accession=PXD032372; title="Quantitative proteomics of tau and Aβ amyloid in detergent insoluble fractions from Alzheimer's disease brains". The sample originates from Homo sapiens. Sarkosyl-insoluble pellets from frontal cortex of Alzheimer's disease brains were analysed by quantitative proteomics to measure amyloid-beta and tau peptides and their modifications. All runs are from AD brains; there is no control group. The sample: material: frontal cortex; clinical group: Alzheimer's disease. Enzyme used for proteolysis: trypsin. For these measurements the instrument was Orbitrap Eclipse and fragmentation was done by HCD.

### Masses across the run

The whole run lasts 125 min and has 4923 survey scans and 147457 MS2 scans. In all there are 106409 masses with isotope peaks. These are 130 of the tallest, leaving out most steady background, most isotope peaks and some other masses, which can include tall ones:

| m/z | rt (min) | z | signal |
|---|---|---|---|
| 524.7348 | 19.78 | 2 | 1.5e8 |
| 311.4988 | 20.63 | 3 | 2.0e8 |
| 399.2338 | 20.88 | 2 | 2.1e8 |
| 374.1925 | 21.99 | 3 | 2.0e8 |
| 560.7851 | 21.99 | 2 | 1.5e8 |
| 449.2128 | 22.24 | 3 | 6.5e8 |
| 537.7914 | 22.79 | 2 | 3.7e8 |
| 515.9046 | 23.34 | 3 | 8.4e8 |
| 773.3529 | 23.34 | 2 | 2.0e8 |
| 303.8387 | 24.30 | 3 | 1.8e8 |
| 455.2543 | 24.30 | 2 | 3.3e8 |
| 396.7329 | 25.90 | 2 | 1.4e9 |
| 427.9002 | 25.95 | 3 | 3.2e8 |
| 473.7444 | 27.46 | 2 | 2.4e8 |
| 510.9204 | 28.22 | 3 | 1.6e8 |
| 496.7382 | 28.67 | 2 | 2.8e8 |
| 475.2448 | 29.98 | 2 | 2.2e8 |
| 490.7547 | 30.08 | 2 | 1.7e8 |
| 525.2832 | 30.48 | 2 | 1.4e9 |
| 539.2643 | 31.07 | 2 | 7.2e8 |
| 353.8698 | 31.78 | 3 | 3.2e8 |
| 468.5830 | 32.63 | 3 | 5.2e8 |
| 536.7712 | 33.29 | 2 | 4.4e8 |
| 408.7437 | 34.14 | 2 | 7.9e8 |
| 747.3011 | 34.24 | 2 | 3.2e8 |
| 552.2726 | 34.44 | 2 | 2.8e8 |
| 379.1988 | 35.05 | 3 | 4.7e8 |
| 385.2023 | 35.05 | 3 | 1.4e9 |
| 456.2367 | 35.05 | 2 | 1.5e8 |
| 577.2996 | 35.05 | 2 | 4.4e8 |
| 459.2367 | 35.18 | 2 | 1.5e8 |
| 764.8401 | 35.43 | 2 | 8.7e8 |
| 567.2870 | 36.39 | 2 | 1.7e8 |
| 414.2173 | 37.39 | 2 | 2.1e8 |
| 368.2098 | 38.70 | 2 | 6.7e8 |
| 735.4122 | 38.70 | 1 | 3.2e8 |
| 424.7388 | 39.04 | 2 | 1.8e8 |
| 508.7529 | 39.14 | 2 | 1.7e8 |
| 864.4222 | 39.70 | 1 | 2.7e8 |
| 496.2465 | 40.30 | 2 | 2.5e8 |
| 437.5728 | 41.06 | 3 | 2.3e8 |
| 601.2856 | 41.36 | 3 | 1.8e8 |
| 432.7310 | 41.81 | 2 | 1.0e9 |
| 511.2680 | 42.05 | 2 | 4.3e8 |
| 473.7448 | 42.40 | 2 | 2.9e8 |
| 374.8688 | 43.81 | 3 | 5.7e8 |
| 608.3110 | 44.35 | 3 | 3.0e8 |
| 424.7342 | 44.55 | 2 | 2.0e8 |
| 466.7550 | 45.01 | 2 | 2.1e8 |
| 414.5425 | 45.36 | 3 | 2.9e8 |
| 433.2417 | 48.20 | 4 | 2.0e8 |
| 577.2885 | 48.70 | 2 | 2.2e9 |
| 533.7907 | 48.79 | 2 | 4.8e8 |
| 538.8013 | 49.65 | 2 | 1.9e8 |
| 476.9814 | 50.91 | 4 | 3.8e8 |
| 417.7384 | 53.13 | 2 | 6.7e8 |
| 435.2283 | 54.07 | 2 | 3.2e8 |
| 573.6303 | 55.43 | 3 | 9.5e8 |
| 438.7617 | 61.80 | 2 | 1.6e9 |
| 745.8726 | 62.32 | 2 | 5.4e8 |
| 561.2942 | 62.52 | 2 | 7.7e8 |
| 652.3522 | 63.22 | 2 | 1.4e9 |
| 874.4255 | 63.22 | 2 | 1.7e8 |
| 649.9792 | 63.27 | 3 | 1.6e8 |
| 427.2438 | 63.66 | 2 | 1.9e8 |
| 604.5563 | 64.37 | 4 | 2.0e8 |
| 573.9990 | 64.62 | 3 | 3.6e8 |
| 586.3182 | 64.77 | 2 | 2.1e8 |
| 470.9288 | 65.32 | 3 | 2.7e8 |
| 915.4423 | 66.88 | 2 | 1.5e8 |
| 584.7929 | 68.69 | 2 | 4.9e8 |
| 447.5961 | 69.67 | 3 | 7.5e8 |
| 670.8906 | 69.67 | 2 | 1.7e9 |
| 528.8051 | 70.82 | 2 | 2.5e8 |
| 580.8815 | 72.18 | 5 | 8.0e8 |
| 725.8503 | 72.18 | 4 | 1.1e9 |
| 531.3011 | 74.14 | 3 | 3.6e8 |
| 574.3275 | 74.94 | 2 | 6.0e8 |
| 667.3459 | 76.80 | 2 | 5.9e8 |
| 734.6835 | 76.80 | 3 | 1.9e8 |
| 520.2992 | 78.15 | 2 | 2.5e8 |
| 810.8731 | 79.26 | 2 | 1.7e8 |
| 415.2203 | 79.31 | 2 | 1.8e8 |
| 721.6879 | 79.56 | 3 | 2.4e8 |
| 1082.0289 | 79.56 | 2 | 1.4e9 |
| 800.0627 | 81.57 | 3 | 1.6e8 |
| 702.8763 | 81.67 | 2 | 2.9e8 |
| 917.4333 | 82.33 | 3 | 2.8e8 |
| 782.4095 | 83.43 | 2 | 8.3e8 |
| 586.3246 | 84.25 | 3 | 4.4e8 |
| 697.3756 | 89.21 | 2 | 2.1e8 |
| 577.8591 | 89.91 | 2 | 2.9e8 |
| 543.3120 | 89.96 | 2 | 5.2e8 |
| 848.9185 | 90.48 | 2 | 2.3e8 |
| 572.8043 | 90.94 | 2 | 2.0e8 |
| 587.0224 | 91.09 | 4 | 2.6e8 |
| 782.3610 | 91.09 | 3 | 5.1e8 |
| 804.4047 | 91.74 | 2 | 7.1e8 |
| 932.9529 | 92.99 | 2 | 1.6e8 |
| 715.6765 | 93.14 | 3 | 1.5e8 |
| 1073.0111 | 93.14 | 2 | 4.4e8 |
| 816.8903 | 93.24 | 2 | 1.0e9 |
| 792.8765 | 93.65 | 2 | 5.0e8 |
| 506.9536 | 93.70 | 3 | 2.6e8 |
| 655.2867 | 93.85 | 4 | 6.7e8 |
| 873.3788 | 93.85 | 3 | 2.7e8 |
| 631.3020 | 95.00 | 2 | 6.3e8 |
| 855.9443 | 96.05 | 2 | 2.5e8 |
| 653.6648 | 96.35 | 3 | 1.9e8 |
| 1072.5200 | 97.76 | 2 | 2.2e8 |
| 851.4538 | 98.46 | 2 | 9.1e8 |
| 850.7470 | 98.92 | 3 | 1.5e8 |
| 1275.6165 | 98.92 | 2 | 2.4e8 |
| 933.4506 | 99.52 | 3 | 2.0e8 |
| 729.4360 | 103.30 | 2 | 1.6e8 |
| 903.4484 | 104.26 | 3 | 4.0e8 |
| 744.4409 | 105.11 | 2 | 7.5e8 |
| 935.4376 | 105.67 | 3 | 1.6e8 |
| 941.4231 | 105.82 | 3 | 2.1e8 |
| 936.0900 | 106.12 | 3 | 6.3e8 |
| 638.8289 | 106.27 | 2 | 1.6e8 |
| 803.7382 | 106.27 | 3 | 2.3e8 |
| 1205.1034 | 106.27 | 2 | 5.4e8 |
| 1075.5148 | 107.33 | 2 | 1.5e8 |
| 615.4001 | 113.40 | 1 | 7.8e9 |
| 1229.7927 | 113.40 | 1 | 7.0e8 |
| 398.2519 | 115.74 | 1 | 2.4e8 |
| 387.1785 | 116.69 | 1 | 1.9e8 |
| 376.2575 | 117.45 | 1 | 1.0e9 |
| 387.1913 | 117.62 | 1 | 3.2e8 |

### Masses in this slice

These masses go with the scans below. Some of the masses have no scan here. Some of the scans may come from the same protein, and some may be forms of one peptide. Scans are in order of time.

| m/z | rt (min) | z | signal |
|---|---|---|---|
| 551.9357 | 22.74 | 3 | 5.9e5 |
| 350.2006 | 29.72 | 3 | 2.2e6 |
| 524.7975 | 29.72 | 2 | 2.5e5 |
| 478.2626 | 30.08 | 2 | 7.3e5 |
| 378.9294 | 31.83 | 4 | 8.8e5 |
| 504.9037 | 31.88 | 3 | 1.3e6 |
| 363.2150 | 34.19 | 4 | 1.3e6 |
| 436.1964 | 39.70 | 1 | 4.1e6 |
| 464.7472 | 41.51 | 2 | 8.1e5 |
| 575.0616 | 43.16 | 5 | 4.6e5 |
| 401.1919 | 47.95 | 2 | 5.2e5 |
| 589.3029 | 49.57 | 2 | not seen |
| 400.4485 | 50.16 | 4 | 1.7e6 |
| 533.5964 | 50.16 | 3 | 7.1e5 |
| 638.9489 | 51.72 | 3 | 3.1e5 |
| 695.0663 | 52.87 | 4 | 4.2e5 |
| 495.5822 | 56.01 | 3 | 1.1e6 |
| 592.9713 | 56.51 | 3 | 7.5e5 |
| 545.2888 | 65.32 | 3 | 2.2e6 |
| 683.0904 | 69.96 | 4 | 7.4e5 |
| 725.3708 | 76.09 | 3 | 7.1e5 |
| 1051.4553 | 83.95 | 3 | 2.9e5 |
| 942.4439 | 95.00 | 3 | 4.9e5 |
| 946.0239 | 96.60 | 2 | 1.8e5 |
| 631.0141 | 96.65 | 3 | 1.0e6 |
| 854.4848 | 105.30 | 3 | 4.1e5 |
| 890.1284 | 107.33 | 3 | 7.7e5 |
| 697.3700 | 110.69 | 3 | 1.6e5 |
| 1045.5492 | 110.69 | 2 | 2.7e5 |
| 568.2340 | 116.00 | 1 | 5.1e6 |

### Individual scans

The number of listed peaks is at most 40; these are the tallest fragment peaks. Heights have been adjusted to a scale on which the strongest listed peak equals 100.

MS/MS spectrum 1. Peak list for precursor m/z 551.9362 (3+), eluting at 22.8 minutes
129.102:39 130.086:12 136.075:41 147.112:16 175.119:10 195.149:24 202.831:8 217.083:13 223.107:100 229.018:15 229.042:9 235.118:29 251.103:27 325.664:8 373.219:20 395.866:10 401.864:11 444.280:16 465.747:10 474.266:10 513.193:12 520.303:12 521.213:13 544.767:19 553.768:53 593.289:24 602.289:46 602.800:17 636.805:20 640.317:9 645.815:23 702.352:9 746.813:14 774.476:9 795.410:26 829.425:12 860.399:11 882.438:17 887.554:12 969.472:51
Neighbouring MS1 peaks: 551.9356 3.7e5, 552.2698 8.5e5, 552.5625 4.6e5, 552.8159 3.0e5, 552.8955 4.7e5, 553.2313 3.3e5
Marked peaks:
y1: 175.12
y3: 373.22
y4: 474.27
y7: 795.41
y8: 882.44
y9: 969.47
y10^2: 553.77
y11^2: 602.29
y12^2: 645.82
y13^2: 702.35
b2: 251.10
y10-H2O^2: 544.77
y11-H2O^2: 593.29
y12-H2O^2: 636.81
a2: 223.11
internal-PH: 235.12
imm. Y: 136.08
Putative peptide: SYISPHSSPSHTPTR (prob. 99%)
From: Autophagy-related protein 2 homolog B (ATG2B, Q96BY7)

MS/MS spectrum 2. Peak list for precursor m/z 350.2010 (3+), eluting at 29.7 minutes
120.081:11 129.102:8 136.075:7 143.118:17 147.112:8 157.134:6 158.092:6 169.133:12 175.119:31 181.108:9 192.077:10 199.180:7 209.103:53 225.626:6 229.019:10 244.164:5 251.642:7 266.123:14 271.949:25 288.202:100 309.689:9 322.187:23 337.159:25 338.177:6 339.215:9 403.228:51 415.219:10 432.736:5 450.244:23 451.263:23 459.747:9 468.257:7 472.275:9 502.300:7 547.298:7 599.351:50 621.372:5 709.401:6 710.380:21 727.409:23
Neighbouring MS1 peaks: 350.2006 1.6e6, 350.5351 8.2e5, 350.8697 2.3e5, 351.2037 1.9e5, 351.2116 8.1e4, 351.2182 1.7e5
Marked peaks:
y1: 175.12
y2: 288.20
y3: 403.23
y4: 502.30
y5: 599.35
y6: 727.41
y7^2: 432.74
y8^2: 468.26
b3: 322.19
b4: 450.24
b4^2: 225.63
b5: 547.30
y1-NH3: 158.09
y6-H2O: 709.40
y6-NH3: 710.38
y8-NH3^2: 459.75
a2: 157.13
internal-AH-CO: 181.11
internal-AH: 209.10
internal-HQ: 266.12
internal-AHQ: 337.16
Putative peptide: LAHQPVDLR (prob. 99%)
From: Autophagy-related protein 2 homolog B (ATG2B, Q96BY7)

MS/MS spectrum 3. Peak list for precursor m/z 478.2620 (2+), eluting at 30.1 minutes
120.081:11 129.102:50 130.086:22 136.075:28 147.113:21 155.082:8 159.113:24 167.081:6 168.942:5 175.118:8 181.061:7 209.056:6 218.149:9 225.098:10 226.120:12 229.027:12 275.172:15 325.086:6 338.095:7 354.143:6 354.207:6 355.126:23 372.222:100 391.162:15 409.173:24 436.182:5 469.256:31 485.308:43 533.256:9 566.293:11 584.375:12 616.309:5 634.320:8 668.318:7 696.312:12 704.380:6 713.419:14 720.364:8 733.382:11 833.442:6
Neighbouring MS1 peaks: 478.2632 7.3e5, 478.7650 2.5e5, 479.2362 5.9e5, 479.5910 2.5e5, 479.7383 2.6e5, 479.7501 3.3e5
Marked peaks:
y1: 147.11
y2: 218.15
y3: 275.17
y4: 372.22
y5: 485.31
y6: 584.38
y7: 713.42
y1-H2O: 129.10
y1-NH3: 130.09
b2-H2O: 225.10
b3-H2O: 354.14
b3-NH3: 355.13
b5-H2O: 566.29
b7-H2O: 720.36
prec-H2O^2: 469.26
internal-PG: 155.08
internal-PGA: 226.12
Putative peptide: QNEVLPGAK (prob. 99%)
From: Autophagy-related protein 2 homolog B (ATG2B, Q96BY7)

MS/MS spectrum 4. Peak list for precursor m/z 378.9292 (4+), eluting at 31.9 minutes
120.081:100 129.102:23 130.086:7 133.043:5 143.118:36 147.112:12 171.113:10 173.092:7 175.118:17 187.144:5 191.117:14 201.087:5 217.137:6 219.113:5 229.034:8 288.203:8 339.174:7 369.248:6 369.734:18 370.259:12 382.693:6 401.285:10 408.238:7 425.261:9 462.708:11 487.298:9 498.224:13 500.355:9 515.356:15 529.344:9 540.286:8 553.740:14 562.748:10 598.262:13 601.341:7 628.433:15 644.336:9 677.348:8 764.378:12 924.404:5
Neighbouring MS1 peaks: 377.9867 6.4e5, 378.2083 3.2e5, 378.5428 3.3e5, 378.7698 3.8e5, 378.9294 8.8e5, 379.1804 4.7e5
Marked peaks:
y1: 175.12
y2: 288.20
y3: 425.26
y4: 540.29
y5: 677.35
y5^2: 339.17
y6: 764.38
y6^2: 382.69
y7: 924.40
y7^2: 462.71
y8^2: 498.22
y9^2: 562.75
y10^2: 598.26
b2: 171.11
y3-NH3: 408.24
y9-H2O^2: 553.74
a2: 143.12
internal-AE-CO: 173.09
internal-FA-CO: 191.12
internal-AE: 201.09
internal-FA: 219.11
imm. F: 120.08
imm. C(cam): 133.04
Putative peptide: AVFAEAC(cam)SHDHLR (prob. 99%)
From: Autophagy-related protein 2 homolog B (ATG2B, Q96BY7)

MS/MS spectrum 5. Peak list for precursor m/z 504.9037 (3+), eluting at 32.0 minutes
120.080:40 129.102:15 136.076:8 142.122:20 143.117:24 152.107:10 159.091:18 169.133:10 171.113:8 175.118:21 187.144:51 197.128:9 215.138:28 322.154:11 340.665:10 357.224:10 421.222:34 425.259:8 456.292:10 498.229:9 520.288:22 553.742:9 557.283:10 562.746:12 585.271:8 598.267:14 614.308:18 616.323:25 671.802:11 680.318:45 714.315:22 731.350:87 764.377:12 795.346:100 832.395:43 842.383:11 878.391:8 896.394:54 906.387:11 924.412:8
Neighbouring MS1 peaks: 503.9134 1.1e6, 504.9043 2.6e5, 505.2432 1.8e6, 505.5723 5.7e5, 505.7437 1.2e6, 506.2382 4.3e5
The same neutral mass as scan 4, in a different charge state and at about the same time. The peaks in common include that scan's b2, y1, y3, y6, y7, y8^2, y9^2 and y10^2.
Marked peaks:
y1: 175.12
y3: 425.26
y6: 764.38
y7: 924.41
y8^2: 498.23
y9^2: 562.75
y10^2: 598.27
y11^2: 671.80
b2: 171.11
y7-H2O: 906.39
y9-H2O^2: 553.74
a2: 143.12
imm. F: 120.08
Putative peptide: AVFAEAC(cam)SHDHLR (prob. 99%)
From: Autophagy-related protein 2 homolog B (ATG2B, Q96BY7)
Probably co-isolated: LTDC(cam)VVM(ox)R (2+), giving b2 215.14, y2 322.15, y3 421.22, y4 520.29, y5 680.32, y6 795.35, y7 896.39

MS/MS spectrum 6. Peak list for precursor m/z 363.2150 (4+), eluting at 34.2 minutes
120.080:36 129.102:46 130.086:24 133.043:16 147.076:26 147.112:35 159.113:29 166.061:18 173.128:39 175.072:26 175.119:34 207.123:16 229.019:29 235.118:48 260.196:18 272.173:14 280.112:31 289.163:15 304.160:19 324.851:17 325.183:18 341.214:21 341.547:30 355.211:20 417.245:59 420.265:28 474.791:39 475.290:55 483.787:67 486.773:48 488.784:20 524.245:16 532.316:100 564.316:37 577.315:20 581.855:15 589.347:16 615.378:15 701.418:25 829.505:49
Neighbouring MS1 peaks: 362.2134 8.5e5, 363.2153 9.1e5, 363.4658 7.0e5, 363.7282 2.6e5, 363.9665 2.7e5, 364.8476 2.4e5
Marked peaks:
y1: 147.11
y2: 260.20
y6: 701.42
y7: 829.51
y8^2: 483.79
y9^2: 532.32
y9^3: 355.21
y10^2: 581.86
y11^3: 417.25
y1-H2O: 129.10
y1-NH3: 130.09
y8-H2O^2: 474.79
a2: 173.13
Putative peptide: LSSVPHKAELQIK (prob. 99%)
From: Autophagy-related protein 2 homolog B (ATG2B, Q96BY7)

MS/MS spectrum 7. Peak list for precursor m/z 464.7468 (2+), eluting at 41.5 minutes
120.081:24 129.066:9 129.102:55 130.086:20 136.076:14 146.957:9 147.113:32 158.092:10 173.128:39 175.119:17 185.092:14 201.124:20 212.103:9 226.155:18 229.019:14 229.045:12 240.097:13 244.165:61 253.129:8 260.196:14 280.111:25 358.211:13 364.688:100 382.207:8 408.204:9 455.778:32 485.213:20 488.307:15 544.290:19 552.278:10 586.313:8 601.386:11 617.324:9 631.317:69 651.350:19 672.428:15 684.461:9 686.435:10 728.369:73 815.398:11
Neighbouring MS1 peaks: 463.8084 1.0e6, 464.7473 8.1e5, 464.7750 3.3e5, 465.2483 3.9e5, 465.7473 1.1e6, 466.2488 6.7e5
Marked peaks:
y1: 147.11
y2: 244.17
y3: 358.21
y4: 544.29
y5: 631.32
y6: 728.37
y6^2: 364.69
y7: 815.40
y7^2: 408.20
b2: 201.12
y1-H2O: 129.10
y1-NH3: 130.09
y2-H2O: 226.16
a2: 173.13
internal-SP: 185.09
internal-NP: 212.10
internal-PSWN: 485.21
Putative peptide: LSPSWNPK (prob. 99%)
From: Autophagy-related protein 2 homolog B (ATG2B, Q96BY7)

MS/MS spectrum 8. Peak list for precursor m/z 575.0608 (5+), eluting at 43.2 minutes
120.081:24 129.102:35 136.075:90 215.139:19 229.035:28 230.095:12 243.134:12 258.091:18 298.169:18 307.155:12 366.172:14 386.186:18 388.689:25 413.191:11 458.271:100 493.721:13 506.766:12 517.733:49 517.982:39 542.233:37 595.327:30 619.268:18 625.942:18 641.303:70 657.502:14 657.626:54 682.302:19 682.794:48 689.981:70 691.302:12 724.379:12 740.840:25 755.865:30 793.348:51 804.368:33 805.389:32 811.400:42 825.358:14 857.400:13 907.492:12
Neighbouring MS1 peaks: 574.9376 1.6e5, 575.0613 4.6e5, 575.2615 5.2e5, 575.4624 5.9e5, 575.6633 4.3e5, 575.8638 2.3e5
Marked peaks:
y4: 458.27
y5: 595.33
y5^2: 298.17
y6: 724.38
y7: 811.40
y14^2: 793.35
y15^2: 857.40
y17^3: 657.63
y18^3: 689.98
b3: 413.19
b4: 542.23
b5: 641.30
b6: 804.37
b12-H2O^2: 740.84
internal-PC(cam)-CO: 230.10
internal-PC(cam): 258.09
internal-PC(cam)K: 386.19
imm. F: 120.08
imm. Y: 136.08
Putative peptide: FQHEVYPPC(cam)KPDC(cam)DSSLSEHPVSR (prob. 90%)
From: Autophagy-related protein 2 homolog B (ATG2B, Q96BY7)

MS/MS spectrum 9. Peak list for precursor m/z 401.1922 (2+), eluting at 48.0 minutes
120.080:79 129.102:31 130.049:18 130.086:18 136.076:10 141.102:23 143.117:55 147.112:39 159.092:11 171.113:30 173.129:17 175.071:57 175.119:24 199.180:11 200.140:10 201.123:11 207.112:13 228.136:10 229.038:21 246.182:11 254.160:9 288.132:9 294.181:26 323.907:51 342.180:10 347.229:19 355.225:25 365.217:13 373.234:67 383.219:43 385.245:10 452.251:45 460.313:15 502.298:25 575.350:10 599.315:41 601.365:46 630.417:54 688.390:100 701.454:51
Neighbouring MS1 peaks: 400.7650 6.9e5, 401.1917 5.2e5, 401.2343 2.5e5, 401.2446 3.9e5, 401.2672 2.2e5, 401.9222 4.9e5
Marked peaks:
y1: 147.11
y2: 294.18
y3: 365.22
y4: 452.25
y5: 599.32
y1-H2O: 129.10
y1-NH3: 130.09
a2: 175.07
imm. F: 120.08
Putative peptide: DSFSAFK (prob. 98%)
From: Autophagy-related protein 2 homolog B (ATG2B, Q96BY7)
Probably co-isolated: VAGILTVK (2+), giving b2 171.11, b3 228.14, y2 246.18, y3 347.23, y4 460.31, y6 630.42, y7 701.45

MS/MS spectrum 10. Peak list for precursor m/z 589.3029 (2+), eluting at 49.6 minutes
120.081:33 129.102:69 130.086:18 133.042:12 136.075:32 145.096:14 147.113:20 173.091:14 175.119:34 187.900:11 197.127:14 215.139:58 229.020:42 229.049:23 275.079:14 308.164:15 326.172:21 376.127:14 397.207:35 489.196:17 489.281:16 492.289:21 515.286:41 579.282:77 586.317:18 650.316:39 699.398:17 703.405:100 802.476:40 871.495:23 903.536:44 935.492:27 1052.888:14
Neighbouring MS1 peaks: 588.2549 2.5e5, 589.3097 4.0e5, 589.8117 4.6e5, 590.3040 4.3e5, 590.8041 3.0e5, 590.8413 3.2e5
Marked peaks:
y1: 175.12
y4: 489.28
y6: 703.41
y7: 802.48
y8: 903.54
b2: 275.08
b3: 376.13
a1: 133.04
Putative peptide: C(cam)NTVTINLSR (prob. 99%)
From: Autophagy-related protein 2 homolog B (ATG2B, Q96BY7)

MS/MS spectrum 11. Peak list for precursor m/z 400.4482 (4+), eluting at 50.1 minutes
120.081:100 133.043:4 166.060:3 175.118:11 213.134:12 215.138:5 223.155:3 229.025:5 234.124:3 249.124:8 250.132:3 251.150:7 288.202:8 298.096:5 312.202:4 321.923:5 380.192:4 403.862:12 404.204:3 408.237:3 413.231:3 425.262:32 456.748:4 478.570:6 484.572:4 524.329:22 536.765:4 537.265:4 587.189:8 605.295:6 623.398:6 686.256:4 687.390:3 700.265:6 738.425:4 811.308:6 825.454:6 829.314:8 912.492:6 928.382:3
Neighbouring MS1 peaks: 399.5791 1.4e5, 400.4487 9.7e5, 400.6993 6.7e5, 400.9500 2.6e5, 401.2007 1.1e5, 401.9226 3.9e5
Marked peaks:
y1: 175.12
y2: 288.20
y3: 425.26
y3^2: 213.13
y4: 524.33
y5: 623.40
y5^2: 312.20
y6: 738.43
y7: 825.45
y7^2: 413.23
y8: 912.49
y8^2: 456.75
y9^2: 536.77
y10^2: 605.30
y10^3: 403.86
y12^3: 484.57
y3-NH3: 408.24
a2: 249.12
internal-LH-CO: 223.16
internal-LH: 251.15
internal-HC(cam): 298.10
internal-ELH: 380.19
imm. F: 120.08
imm. C(cam): 133.04
y9^2 iso1: 537.27
Putative peptide: FELHC(cam)SSDVVHIR (prob. 99%)
From: Autophagy-related protein 2 homolog B (ATG2B, Q96BY7)

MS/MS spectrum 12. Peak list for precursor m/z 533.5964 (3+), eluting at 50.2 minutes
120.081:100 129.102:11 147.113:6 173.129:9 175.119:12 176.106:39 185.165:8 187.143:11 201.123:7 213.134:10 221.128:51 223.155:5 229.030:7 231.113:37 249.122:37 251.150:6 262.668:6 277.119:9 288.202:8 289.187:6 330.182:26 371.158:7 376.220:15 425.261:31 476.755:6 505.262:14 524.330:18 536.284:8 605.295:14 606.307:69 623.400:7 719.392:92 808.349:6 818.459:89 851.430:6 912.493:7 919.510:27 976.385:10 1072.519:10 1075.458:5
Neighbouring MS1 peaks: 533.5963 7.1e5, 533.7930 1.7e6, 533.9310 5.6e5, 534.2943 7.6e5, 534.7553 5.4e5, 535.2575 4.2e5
Same neutral mass as scan 11, in a different charge state and at about the same time. The peaks in common include scan 11's y1, y2, y3, y3^2, y4, y5, y8 and y10^2.
Marked peaks:
y1: 175.12
y2: 288.20
y3: 425.26
y3^2: 213.13
y4: 524.33
y4^2: 262.67
y5: 623.40
y8: 912.49
y9: 1072.52
y10^2: 605.30
b2: 277.12
b8: 976.39
b9: 1075.46
a2: 249.12
imm. F: 120.08
Putative peptide: FELHC(cam)SSDVVHIR (prob. 99%)
From: Autophagy-related protein 2 homolog B (ATG2B, Q96BY7)
Probably co-isolated: FTVLTESAAK (2+), giving y1 147.11, y3 289.19, y4 376.22, y5 505.26, y6 606.31, y7 719.39, y8 818.46, y9 919.51

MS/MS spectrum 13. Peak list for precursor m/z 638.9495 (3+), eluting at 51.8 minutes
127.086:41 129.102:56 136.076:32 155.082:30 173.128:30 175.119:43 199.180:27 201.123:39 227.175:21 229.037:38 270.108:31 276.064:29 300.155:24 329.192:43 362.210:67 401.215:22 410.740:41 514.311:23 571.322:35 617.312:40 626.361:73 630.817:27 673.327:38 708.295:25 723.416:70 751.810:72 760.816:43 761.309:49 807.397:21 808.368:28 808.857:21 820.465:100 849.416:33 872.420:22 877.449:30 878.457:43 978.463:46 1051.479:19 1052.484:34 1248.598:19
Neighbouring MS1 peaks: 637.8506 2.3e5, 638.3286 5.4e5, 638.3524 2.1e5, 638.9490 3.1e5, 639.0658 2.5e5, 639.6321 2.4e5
Marked peaks:
y1: 175.12
y3: 329.19
y5: 514.31
y9: 872.42
b2: 155.08
b3: 270.11
a2: 127.09
Putative peptide: GPDWEWGSQDGGEGKPGR (prob. 90%)
From: E3 ubiquitin-protein ligase MIB2 (MIB2, Q96AX9)
Probably co-isolated: DC(cam)YKEEEHLTQSIVPPPKPER (4+), giving b2 276.06, y3 401.22, y5 626.36, y6 723.42, y7 820.47

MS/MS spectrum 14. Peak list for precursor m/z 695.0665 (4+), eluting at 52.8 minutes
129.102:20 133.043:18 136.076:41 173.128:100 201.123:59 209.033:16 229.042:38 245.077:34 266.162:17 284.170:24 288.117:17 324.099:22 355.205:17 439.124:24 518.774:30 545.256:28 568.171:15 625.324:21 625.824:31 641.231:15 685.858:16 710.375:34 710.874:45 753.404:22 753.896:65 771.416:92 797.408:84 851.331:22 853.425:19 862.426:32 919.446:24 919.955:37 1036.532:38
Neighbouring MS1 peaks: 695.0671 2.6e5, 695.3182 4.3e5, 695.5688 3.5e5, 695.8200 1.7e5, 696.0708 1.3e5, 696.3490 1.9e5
Marked peaks:
y2: 284.17
y3: 355.21
y7: 771.42
y9: 1036.53
y9^2: 518.77
y11^2: 625.32
y13^2: 710.38
y14^2: 753.90
y15^2: 797.41
y17^2: 919.45
b2: 201.12
y1-H2O: 129.10
y2-H2O: 266.16
y7-H2O: 753.40
y16-NH3^2: 853.43
b7-H2O: 851.33
a2: 173.13
internal-DE: 245.08
internal-TAD: 288.12
internal-YC(cam): 324.10
internal-YC(cam)DE: 568.17
imm. C(cam): 133.04
imm. Y: 136.08
y11^2 iso1: 625.82
y13^2 iso1: 710.87
y17^2 iso1: 919.96
Putative peptide: TVYC(cam)DETADESSGINVHQPTAFAHK (prob. 90%)
From: Autophagy-related protein 2 homolog B (ATG2B, Q96BY7)

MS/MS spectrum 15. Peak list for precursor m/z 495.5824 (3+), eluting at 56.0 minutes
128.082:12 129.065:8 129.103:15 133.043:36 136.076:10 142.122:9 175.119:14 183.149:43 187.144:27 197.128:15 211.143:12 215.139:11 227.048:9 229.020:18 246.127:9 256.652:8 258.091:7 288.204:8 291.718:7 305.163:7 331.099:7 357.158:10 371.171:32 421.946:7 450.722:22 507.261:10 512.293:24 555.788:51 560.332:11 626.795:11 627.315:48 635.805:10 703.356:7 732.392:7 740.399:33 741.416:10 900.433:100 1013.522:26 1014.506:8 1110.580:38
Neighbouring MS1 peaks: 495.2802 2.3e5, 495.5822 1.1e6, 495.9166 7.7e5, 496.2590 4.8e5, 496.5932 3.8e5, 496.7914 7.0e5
Marked peaks:
y1: 175.12
y2: 288.20
y4: 512.29
y4^2: 256.65
y5: 627.32
y6: 740.40
y7: 900.43
y7^2: 450.72
y8: 1013.52
y8^2: 507.26
y9: 1110.58
y9^2: 555.79
y10^2: 635.81
b2: 215.14
y5-H2O^2: 305.16
y10-H2O^2: 626.80
b2-H2O: 197.13
b3-H2O: 357.16
a2: 187.14
internal-PI-CO: 183.15
internal-PI: 211.14
internal-C(cam)P: 258.09
imm. C(cam): 133.04
Putative peptide: ITC(cam)PIC(cam)IDSHIR (prob. 99%)
From: E3 ubiquitin-protein ligase MIB2 (MIB2, Q96AX9)

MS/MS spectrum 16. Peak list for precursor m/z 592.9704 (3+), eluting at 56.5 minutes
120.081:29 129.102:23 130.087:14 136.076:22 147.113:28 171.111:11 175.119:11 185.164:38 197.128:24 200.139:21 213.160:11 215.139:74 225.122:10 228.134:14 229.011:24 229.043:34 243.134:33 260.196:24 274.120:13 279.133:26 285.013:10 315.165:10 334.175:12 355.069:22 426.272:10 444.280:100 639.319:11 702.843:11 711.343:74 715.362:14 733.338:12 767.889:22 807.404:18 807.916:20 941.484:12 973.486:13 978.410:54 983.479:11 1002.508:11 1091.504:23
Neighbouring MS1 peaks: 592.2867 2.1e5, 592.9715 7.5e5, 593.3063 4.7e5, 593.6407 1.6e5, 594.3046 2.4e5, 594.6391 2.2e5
Marked peaks:
y1: 147.11
y2: 260.20
y4: 444.28
y9: 1002.51
y11^2: 639.32
y13^2: 711.34
y14^2: 767.89
b2: 243.13
y1-H2O: 129.10
y1-NH3: 130.09
y4-H2O: 426.27
b2-H2O: 225.12
a2: 215.14
internal-IG: 171.11
internal-EKG: 315.17
imm. F: 120.08
Putative peptide: ELIGSFQEEKGDPSIK (prob. 90%)
From: Autophagy-related protein 2 homolog B (ATG2B, Q96BY7)

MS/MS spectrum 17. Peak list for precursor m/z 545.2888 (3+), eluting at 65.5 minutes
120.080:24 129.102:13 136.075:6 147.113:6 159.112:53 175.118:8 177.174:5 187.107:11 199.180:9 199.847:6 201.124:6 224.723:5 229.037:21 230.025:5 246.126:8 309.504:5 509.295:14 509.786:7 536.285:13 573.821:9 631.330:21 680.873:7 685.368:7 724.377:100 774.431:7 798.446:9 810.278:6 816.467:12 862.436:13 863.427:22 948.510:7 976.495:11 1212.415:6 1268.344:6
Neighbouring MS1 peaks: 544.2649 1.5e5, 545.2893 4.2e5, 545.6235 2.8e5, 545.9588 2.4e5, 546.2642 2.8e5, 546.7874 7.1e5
Marked peaks:
y1: 175.12
y8^2: 509.30
y9^2: 573.82
y10^2: 631.33
y11^2: 680.87
y12^2: 724.38
b2: 187.11
a2: 159.11
imm. F: 120.08
Putative peptide: SVSVDESRPELIFR (prob. 90%)
From: Autophagy-related protein 2 homolog B (ATG2B, Q96BY7)

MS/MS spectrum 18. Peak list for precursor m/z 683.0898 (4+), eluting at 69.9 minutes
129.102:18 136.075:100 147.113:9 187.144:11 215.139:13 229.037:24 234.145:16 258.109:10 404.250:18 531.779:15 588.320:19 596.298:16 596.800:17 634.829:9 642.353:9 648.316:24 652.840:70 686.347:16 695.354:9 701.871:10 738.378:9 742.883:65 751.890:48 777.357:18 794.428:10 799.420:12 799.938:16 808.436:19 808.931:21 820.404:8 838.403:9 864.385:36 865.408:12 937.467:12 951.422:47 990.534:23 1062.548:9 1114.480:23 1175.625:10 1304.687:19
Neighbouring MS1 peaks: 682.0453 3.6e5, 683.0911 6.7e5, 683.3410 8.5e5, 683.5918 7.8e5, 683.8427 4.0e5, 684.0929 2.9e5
Marked peaks:
y1: 147.11
y2: 234.15
y4: 404.25
y6: 648.32
y7: 777.36
y8: 864.39
y9: 951.42
y10: 1114.48
b6: 642.35
b9: 1062.55
b9^2: 531.78
b10: 1175.63
b10^2: 588.32
b11: 1304.69
b11^2: 652.84
b13^2: 751.89
b14^2: 808.44
y1-H2O: 129.10
b13-H2O^2: 742.88
b14-H2O^2: 799.42
internal-TI-CO: 187.14
internal-TI: 215.14
imm. Y: 136.08
b14^2 iso1: 808.93
Putative peptide: LPSSTRPHWLEPTIYSSEEDGLSK (prob. 99%)
From: Autophagy-related protein 2 homolog B (ATG2B, Q96BY7)

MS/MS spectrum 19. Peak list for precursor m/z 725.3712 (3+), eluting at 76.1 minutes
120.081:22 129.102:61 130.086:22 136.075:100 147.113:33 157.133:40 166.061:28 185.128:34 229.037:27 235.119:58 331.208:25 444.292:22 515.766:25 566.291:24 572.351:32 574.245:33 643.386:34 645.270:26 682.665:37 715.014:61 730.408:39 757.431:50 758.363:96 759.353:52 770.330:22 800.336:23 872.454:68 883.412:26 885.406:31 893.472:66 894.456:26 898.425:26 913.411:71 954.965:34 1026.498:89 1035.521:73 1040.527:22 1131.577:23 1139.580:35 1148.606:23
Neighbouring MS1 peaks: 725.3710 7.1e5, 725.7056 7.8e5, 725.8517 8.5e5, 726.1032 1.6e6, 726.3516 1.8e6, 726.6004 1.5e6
Marked peaks:
y3: 331.21
y4: 444.29
y5: 572.35
y6: 643.39
y7: 757.43
y8: 872.45
y9: 1035.52
y10: 1148.61
b8: 800.34
b9: 913.41
b10: 1026.50
b11: 1139.58
y10-NH3: 1131.58
y10-NH3^2: 566.29
imm. Y: 136.08
Putative peptide: AGYQGAHDLLLYDNAQIGVR (prob. 99%)
From: E3 ubiquitin-protein ligase MIB2 (MIB2, Q96AX9)

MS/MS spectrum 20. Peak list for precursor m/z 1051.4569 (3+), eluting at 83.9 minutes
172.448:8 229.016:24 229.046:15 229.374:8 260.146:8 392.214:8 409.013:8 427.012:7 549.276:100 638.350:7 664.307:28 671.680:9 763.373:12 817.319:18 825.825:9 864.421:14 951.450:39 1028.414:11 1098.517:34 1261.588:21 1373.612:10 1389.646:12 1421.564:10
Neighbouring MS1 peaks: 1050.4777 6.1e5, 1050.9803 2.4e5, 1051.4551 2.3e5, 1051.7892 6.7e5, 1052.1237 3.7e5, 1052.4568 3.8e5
Marked peaks:
y4: 549.28
y5: 664.31
y6: 763.37
y7: 864.42
y8: 951.45
y9: 1098.52
y10: 1261.59
y11: 1389.65
b15^2: 825.83
Putative peptide: SAVHYDEESGSEEETLQYFSTVDPNYR (prob. 90%)
From: Autophagy-related protein 2 homolog B (ATG2B, Q96BY7)

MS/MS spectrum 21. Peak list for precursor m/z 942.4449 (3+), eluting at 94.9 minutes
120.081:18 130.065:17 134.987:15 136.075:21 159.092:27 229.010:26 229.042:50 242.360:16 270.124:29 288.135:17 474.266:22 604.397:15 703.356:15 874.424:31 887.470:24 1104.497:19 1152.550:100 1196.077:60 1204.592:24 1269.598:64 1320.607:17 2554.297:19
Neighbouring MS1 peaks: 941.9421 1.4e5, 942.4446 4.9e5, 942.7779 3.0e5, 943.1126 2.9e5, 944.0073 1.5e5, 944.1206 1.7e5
Marked peaks:
y4: 474.27
y8: 887.47
y15^2: 874.42
y20^2: 1152.55
y21^2: 1196.08
y22^2: 1269.60
b2: 288.14
b2-H2O: 270.12
imm. F: 120.08
imm. Y: 136.08
imm. W: 159.09
Putative peptide: WTFSPSC(cam)LVAYRPEEDANLDVAER (prob. 90%)
From: E3 ubiquitin-protein ligase MIB2 (MIB2, Q96AX9)

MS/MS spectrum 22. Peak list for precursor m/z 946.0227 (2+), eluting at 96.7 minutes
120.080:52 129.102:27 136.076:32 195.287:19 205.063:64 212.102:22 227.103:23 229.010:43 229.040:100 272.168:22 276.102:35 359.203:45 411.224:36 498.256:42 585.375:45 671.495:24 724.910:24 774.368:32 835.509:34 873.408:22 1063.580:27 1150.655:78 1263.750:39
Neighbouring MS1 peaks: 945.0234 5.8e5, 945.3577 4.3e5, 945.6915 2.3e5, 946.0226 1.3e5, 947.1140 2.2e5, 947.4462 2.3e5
Marked peaks:
y2: 272.17
y3: 359.20
y5: 585.38
y7: 835.51
y10: 1150.66
y11: 1263.75
y13^2: 724.91
Putative peptide: LDVDGQIDSIHLLLSPR (prob. 90%)
From: Autophagy-related protein 2 homolog B (ATG2B, Q96BY7)

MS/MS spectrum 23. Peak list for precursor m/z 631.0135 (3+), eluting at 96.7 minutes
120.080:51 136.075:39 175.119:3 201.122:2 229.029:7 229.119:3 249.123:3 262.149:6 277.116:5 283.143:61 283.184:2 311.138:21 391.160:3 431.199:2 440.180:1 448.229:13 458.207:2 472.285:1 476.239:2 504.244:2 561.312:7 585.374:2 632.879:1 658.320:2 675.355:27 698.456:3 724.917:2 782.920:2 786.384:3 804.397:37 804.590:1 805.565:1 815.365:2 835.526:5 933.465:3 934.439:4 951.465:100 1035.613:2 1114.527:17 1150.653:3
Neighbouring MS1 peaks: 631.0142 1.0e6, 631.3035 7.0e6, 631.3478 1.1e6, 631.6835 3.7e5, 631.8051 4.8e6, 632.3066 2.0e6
The same neutral mass as scan 22, in a different charge state and at about the same time. Recurring here: scan 22's y5, y7, y10 and y13^2.
Marked peaks:
y1: 175.12
y4: 472.29
y5: 585.37
y6: 698.46
y7: 835.53
y9: 1035.61
y10: 1150.65
y13^2: 724.92
b2: 229.12
a2: 201.12
Putative peptide: LDVDGQIDSIHLLLSPR (prob. 90%)
From: Autophagy-related protein 2 homolog B (ATG2B, Q96BY7)
Probably co-isolated: FYFENLWSR (2+), giving y2 262.15, b2 311.14, y3 448.23, b3 458.21, y4 561.31, y5 675.36, y6 804.40, y7 951.47, y8 1114.53

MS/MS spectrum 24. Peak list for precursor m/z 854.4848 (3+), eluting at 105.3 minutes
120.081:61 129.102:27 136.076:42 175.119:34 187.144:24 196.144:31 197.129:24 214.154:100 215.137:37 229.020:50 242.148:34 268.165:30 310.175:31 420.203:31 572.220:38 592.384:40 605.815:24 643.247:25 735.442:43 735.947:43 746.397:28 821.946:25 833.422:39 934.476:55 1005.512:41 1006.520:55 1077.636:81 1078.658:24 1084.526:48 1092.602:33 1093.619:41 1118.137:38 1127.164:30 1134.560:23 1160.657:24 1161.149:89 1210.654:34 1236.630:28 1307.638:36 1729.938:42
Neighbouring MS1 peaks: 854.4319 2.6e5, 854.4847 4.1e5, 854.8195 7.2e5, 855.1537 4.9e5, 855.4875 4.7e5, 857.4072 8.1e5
Marked peaks:
y1: 175.12
y4: 420.20
y7: 746.40
y8: 833.42
y9: 934.48
y10: 1005.51
y11: 1134.56
y23^2: 1160.66
b2: 242.15
a2: 214.15
internal-PAV: 268.17
internal-PPAVVK: 592.38
Putative peptide: QIPPAVVKPLIVATEATSNVLGGMR (prob. 90%)
From: Autophagy-related protein 2 homolog B (ATG2B, Q96BY7)

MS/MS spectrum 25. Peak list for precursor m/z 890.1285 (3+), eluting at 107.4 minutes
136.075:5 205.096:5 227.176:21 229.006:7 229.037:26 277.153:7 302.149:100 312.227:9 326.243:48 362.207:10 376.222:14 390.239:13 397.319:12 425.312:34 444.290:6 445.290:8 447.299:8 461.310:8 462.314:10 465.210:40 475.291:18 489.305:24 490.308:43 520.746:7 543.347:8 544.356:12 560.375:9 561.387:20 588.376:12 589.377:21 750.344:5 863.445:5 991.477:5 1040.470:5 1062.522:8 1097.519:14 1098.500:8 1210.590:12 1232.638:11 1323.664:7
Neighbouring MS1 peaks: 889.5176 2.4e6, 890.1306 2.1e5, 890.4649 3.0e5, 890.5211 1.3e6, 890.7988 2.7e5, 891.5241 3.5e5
Marked peaks:
y6: 750.34
y7: 863.45
y8: 991.48
y9: 1062.52
y11: 1232.64
b10: 1040.47
b10^2: 520.75
b11: 1097.52
b12: 1210.59
b13: 1323.66
Putative peptide: HVSMDQGTLAGILIGLAQLNC(cam)SELK (prob. 90%)
From: Autophagy-related protein 2 homolog B (ATG2B, Q96BY7)

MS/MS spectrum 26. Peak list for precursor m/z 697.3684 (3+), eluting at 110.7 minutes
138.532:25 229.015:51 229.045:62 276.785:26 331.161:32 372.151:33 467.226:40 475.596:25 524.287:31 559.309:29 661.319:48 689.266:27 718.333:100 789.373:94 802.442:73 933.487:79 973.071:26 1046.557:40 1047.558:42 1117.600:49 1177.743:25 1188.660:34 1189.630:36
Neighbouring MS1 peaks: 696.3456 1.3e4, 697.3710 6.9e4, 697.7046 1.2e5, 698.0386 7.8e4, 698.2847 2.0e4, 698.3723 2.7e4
Marked peaks:
y6: 661.32
y6^2: 331.16
y7: 718.33
y8: 789.37
b7: 802.44
b8: 933.49
b9: 1046.56
b10: 1117.60
b10^2: 559.31
b11: 1188.66
b9 iso1: 1047.56
Putative peptide: (pyro)-QVHLLLDMLAAIAGPENSSK (prob. 90%)
From: Autophagy-related protein 2 homolog B (ATG2B, Q96BY7)

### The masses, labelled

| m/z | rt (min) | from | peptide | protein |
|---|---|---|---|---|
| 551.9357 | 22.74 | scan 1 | SYISPHSSPSHTPTR | ATG2B |
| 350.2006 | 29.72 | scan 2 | LAHQPVDLR | ATG2B |
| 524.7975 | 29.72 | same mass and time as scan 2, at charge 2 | LAHQPVDLR | ATG2B |
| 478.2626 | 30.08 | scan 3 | QNEVLPGAK | ATG2B |
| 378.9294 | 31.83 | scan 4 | AVFAEAC(cam)SHDHLR | ATG2B |
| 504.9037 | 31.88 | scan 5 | AVFAEAC(cam)SHDHLR | ATG2B |
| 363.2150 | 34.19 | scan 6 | LSSVPHKAELQIK | ATG2B |
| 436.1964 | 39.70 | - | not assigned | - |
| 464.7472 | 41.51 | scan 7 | LSPSWNPK | ATG2B |
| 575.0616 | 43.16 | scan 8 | FQHEVYPPC(cam)KPDC(cam)DSSLSEHPVSR | ATG2B |
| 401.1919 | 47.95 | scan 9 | DSFSAFK | ATG2B |
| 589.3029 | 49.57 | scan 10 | C(cam)NTVTINLSR | ATG2B |
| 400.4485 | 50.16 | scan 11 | FELHC(cam)SSDVVHIR | ATG2B |
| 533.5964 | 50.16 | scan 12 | FELHC(cam)SSDVVHIR | ATG2B |
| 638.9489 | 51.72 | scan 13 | GPDWEWGSQDGGEGKPGR | MIB2 |
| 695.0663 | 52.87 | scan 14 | TVYC(cam)DETADESSGINVHQPTAFAHK | ATG2B |
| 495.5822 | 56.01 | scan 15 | ITC(cam)PIC(cam)IDSHIR | MIB2 |
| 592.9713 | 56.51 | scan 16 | ELIGSFQEEKGDPSIK | ATG2B |
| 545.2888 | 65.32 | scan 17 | SVSVDESRPELIFR | ATG2B |
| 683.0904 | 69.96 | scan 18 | LPSSTRPHWLEPTIYSSEEDGLSK | ATG2B |
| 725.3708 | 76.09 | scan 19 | AGYQGAHDLLLYDNAQIGVR | MIB2 |
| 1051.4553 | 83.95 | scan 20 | SAVHYDEESGSEEETLQYFSTVDPNYR | ATG2B |
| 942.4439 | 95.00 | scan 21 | WTFSPSC(cam)LVAYRPEEDANLDVAER | MIB2 |
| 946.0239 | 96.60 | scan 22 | LDVDGQIDSIHLLLSPR | ATG2B |
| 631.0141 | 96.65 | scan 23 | LDVDGQIDSIHLLLSPR | ATG2B |
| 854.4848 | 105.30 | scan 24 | QIPPAVVKPLIVATEATSNVLGGMR | ATG2B |
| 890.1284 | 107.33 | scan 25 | HVSMDQGTLAGILIGLAQLNC(cam)SELK | ATG2B |
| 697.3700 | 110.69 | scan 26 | (pyro)-QVHLLLDMLAAIAGPENSSK | ATG2B |
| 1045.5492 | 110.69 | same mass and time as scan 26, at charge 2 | (pyro)-QVHLLLDMLAAIAGPENSSK | ATG2B |
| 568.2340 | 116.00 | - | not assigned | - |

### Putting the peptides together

- Scans 1, 2, 3, 4, 5, 6, 7, 8, 9, 10, 11, 12, 14, 16, 17, 18, 20, 22, 23, 24, 25 and 26: 19 peptides of Autophagy-related protein 2 homolog B (ATG2B, Q96BY7). These scans cover residues 195-219, 254-261, 300-345, 495-508, 565-577, 664-676, 810-825, 1001-1034, 1134-1157, 1295-1304, 1335-1347, 1576-1590, 1617-1640, 1827-1851, 1982-1990 and 2034-2058 of its 2078 residues.
- Scans 13, 15, 19 and 21: 4 peptides of E3 ubiquitin-protein ligase MIB2 (MIB2, Q96AX9). These scans cover residues 66-85, 166-183, 385-408 and 909-920 of its 955 residues.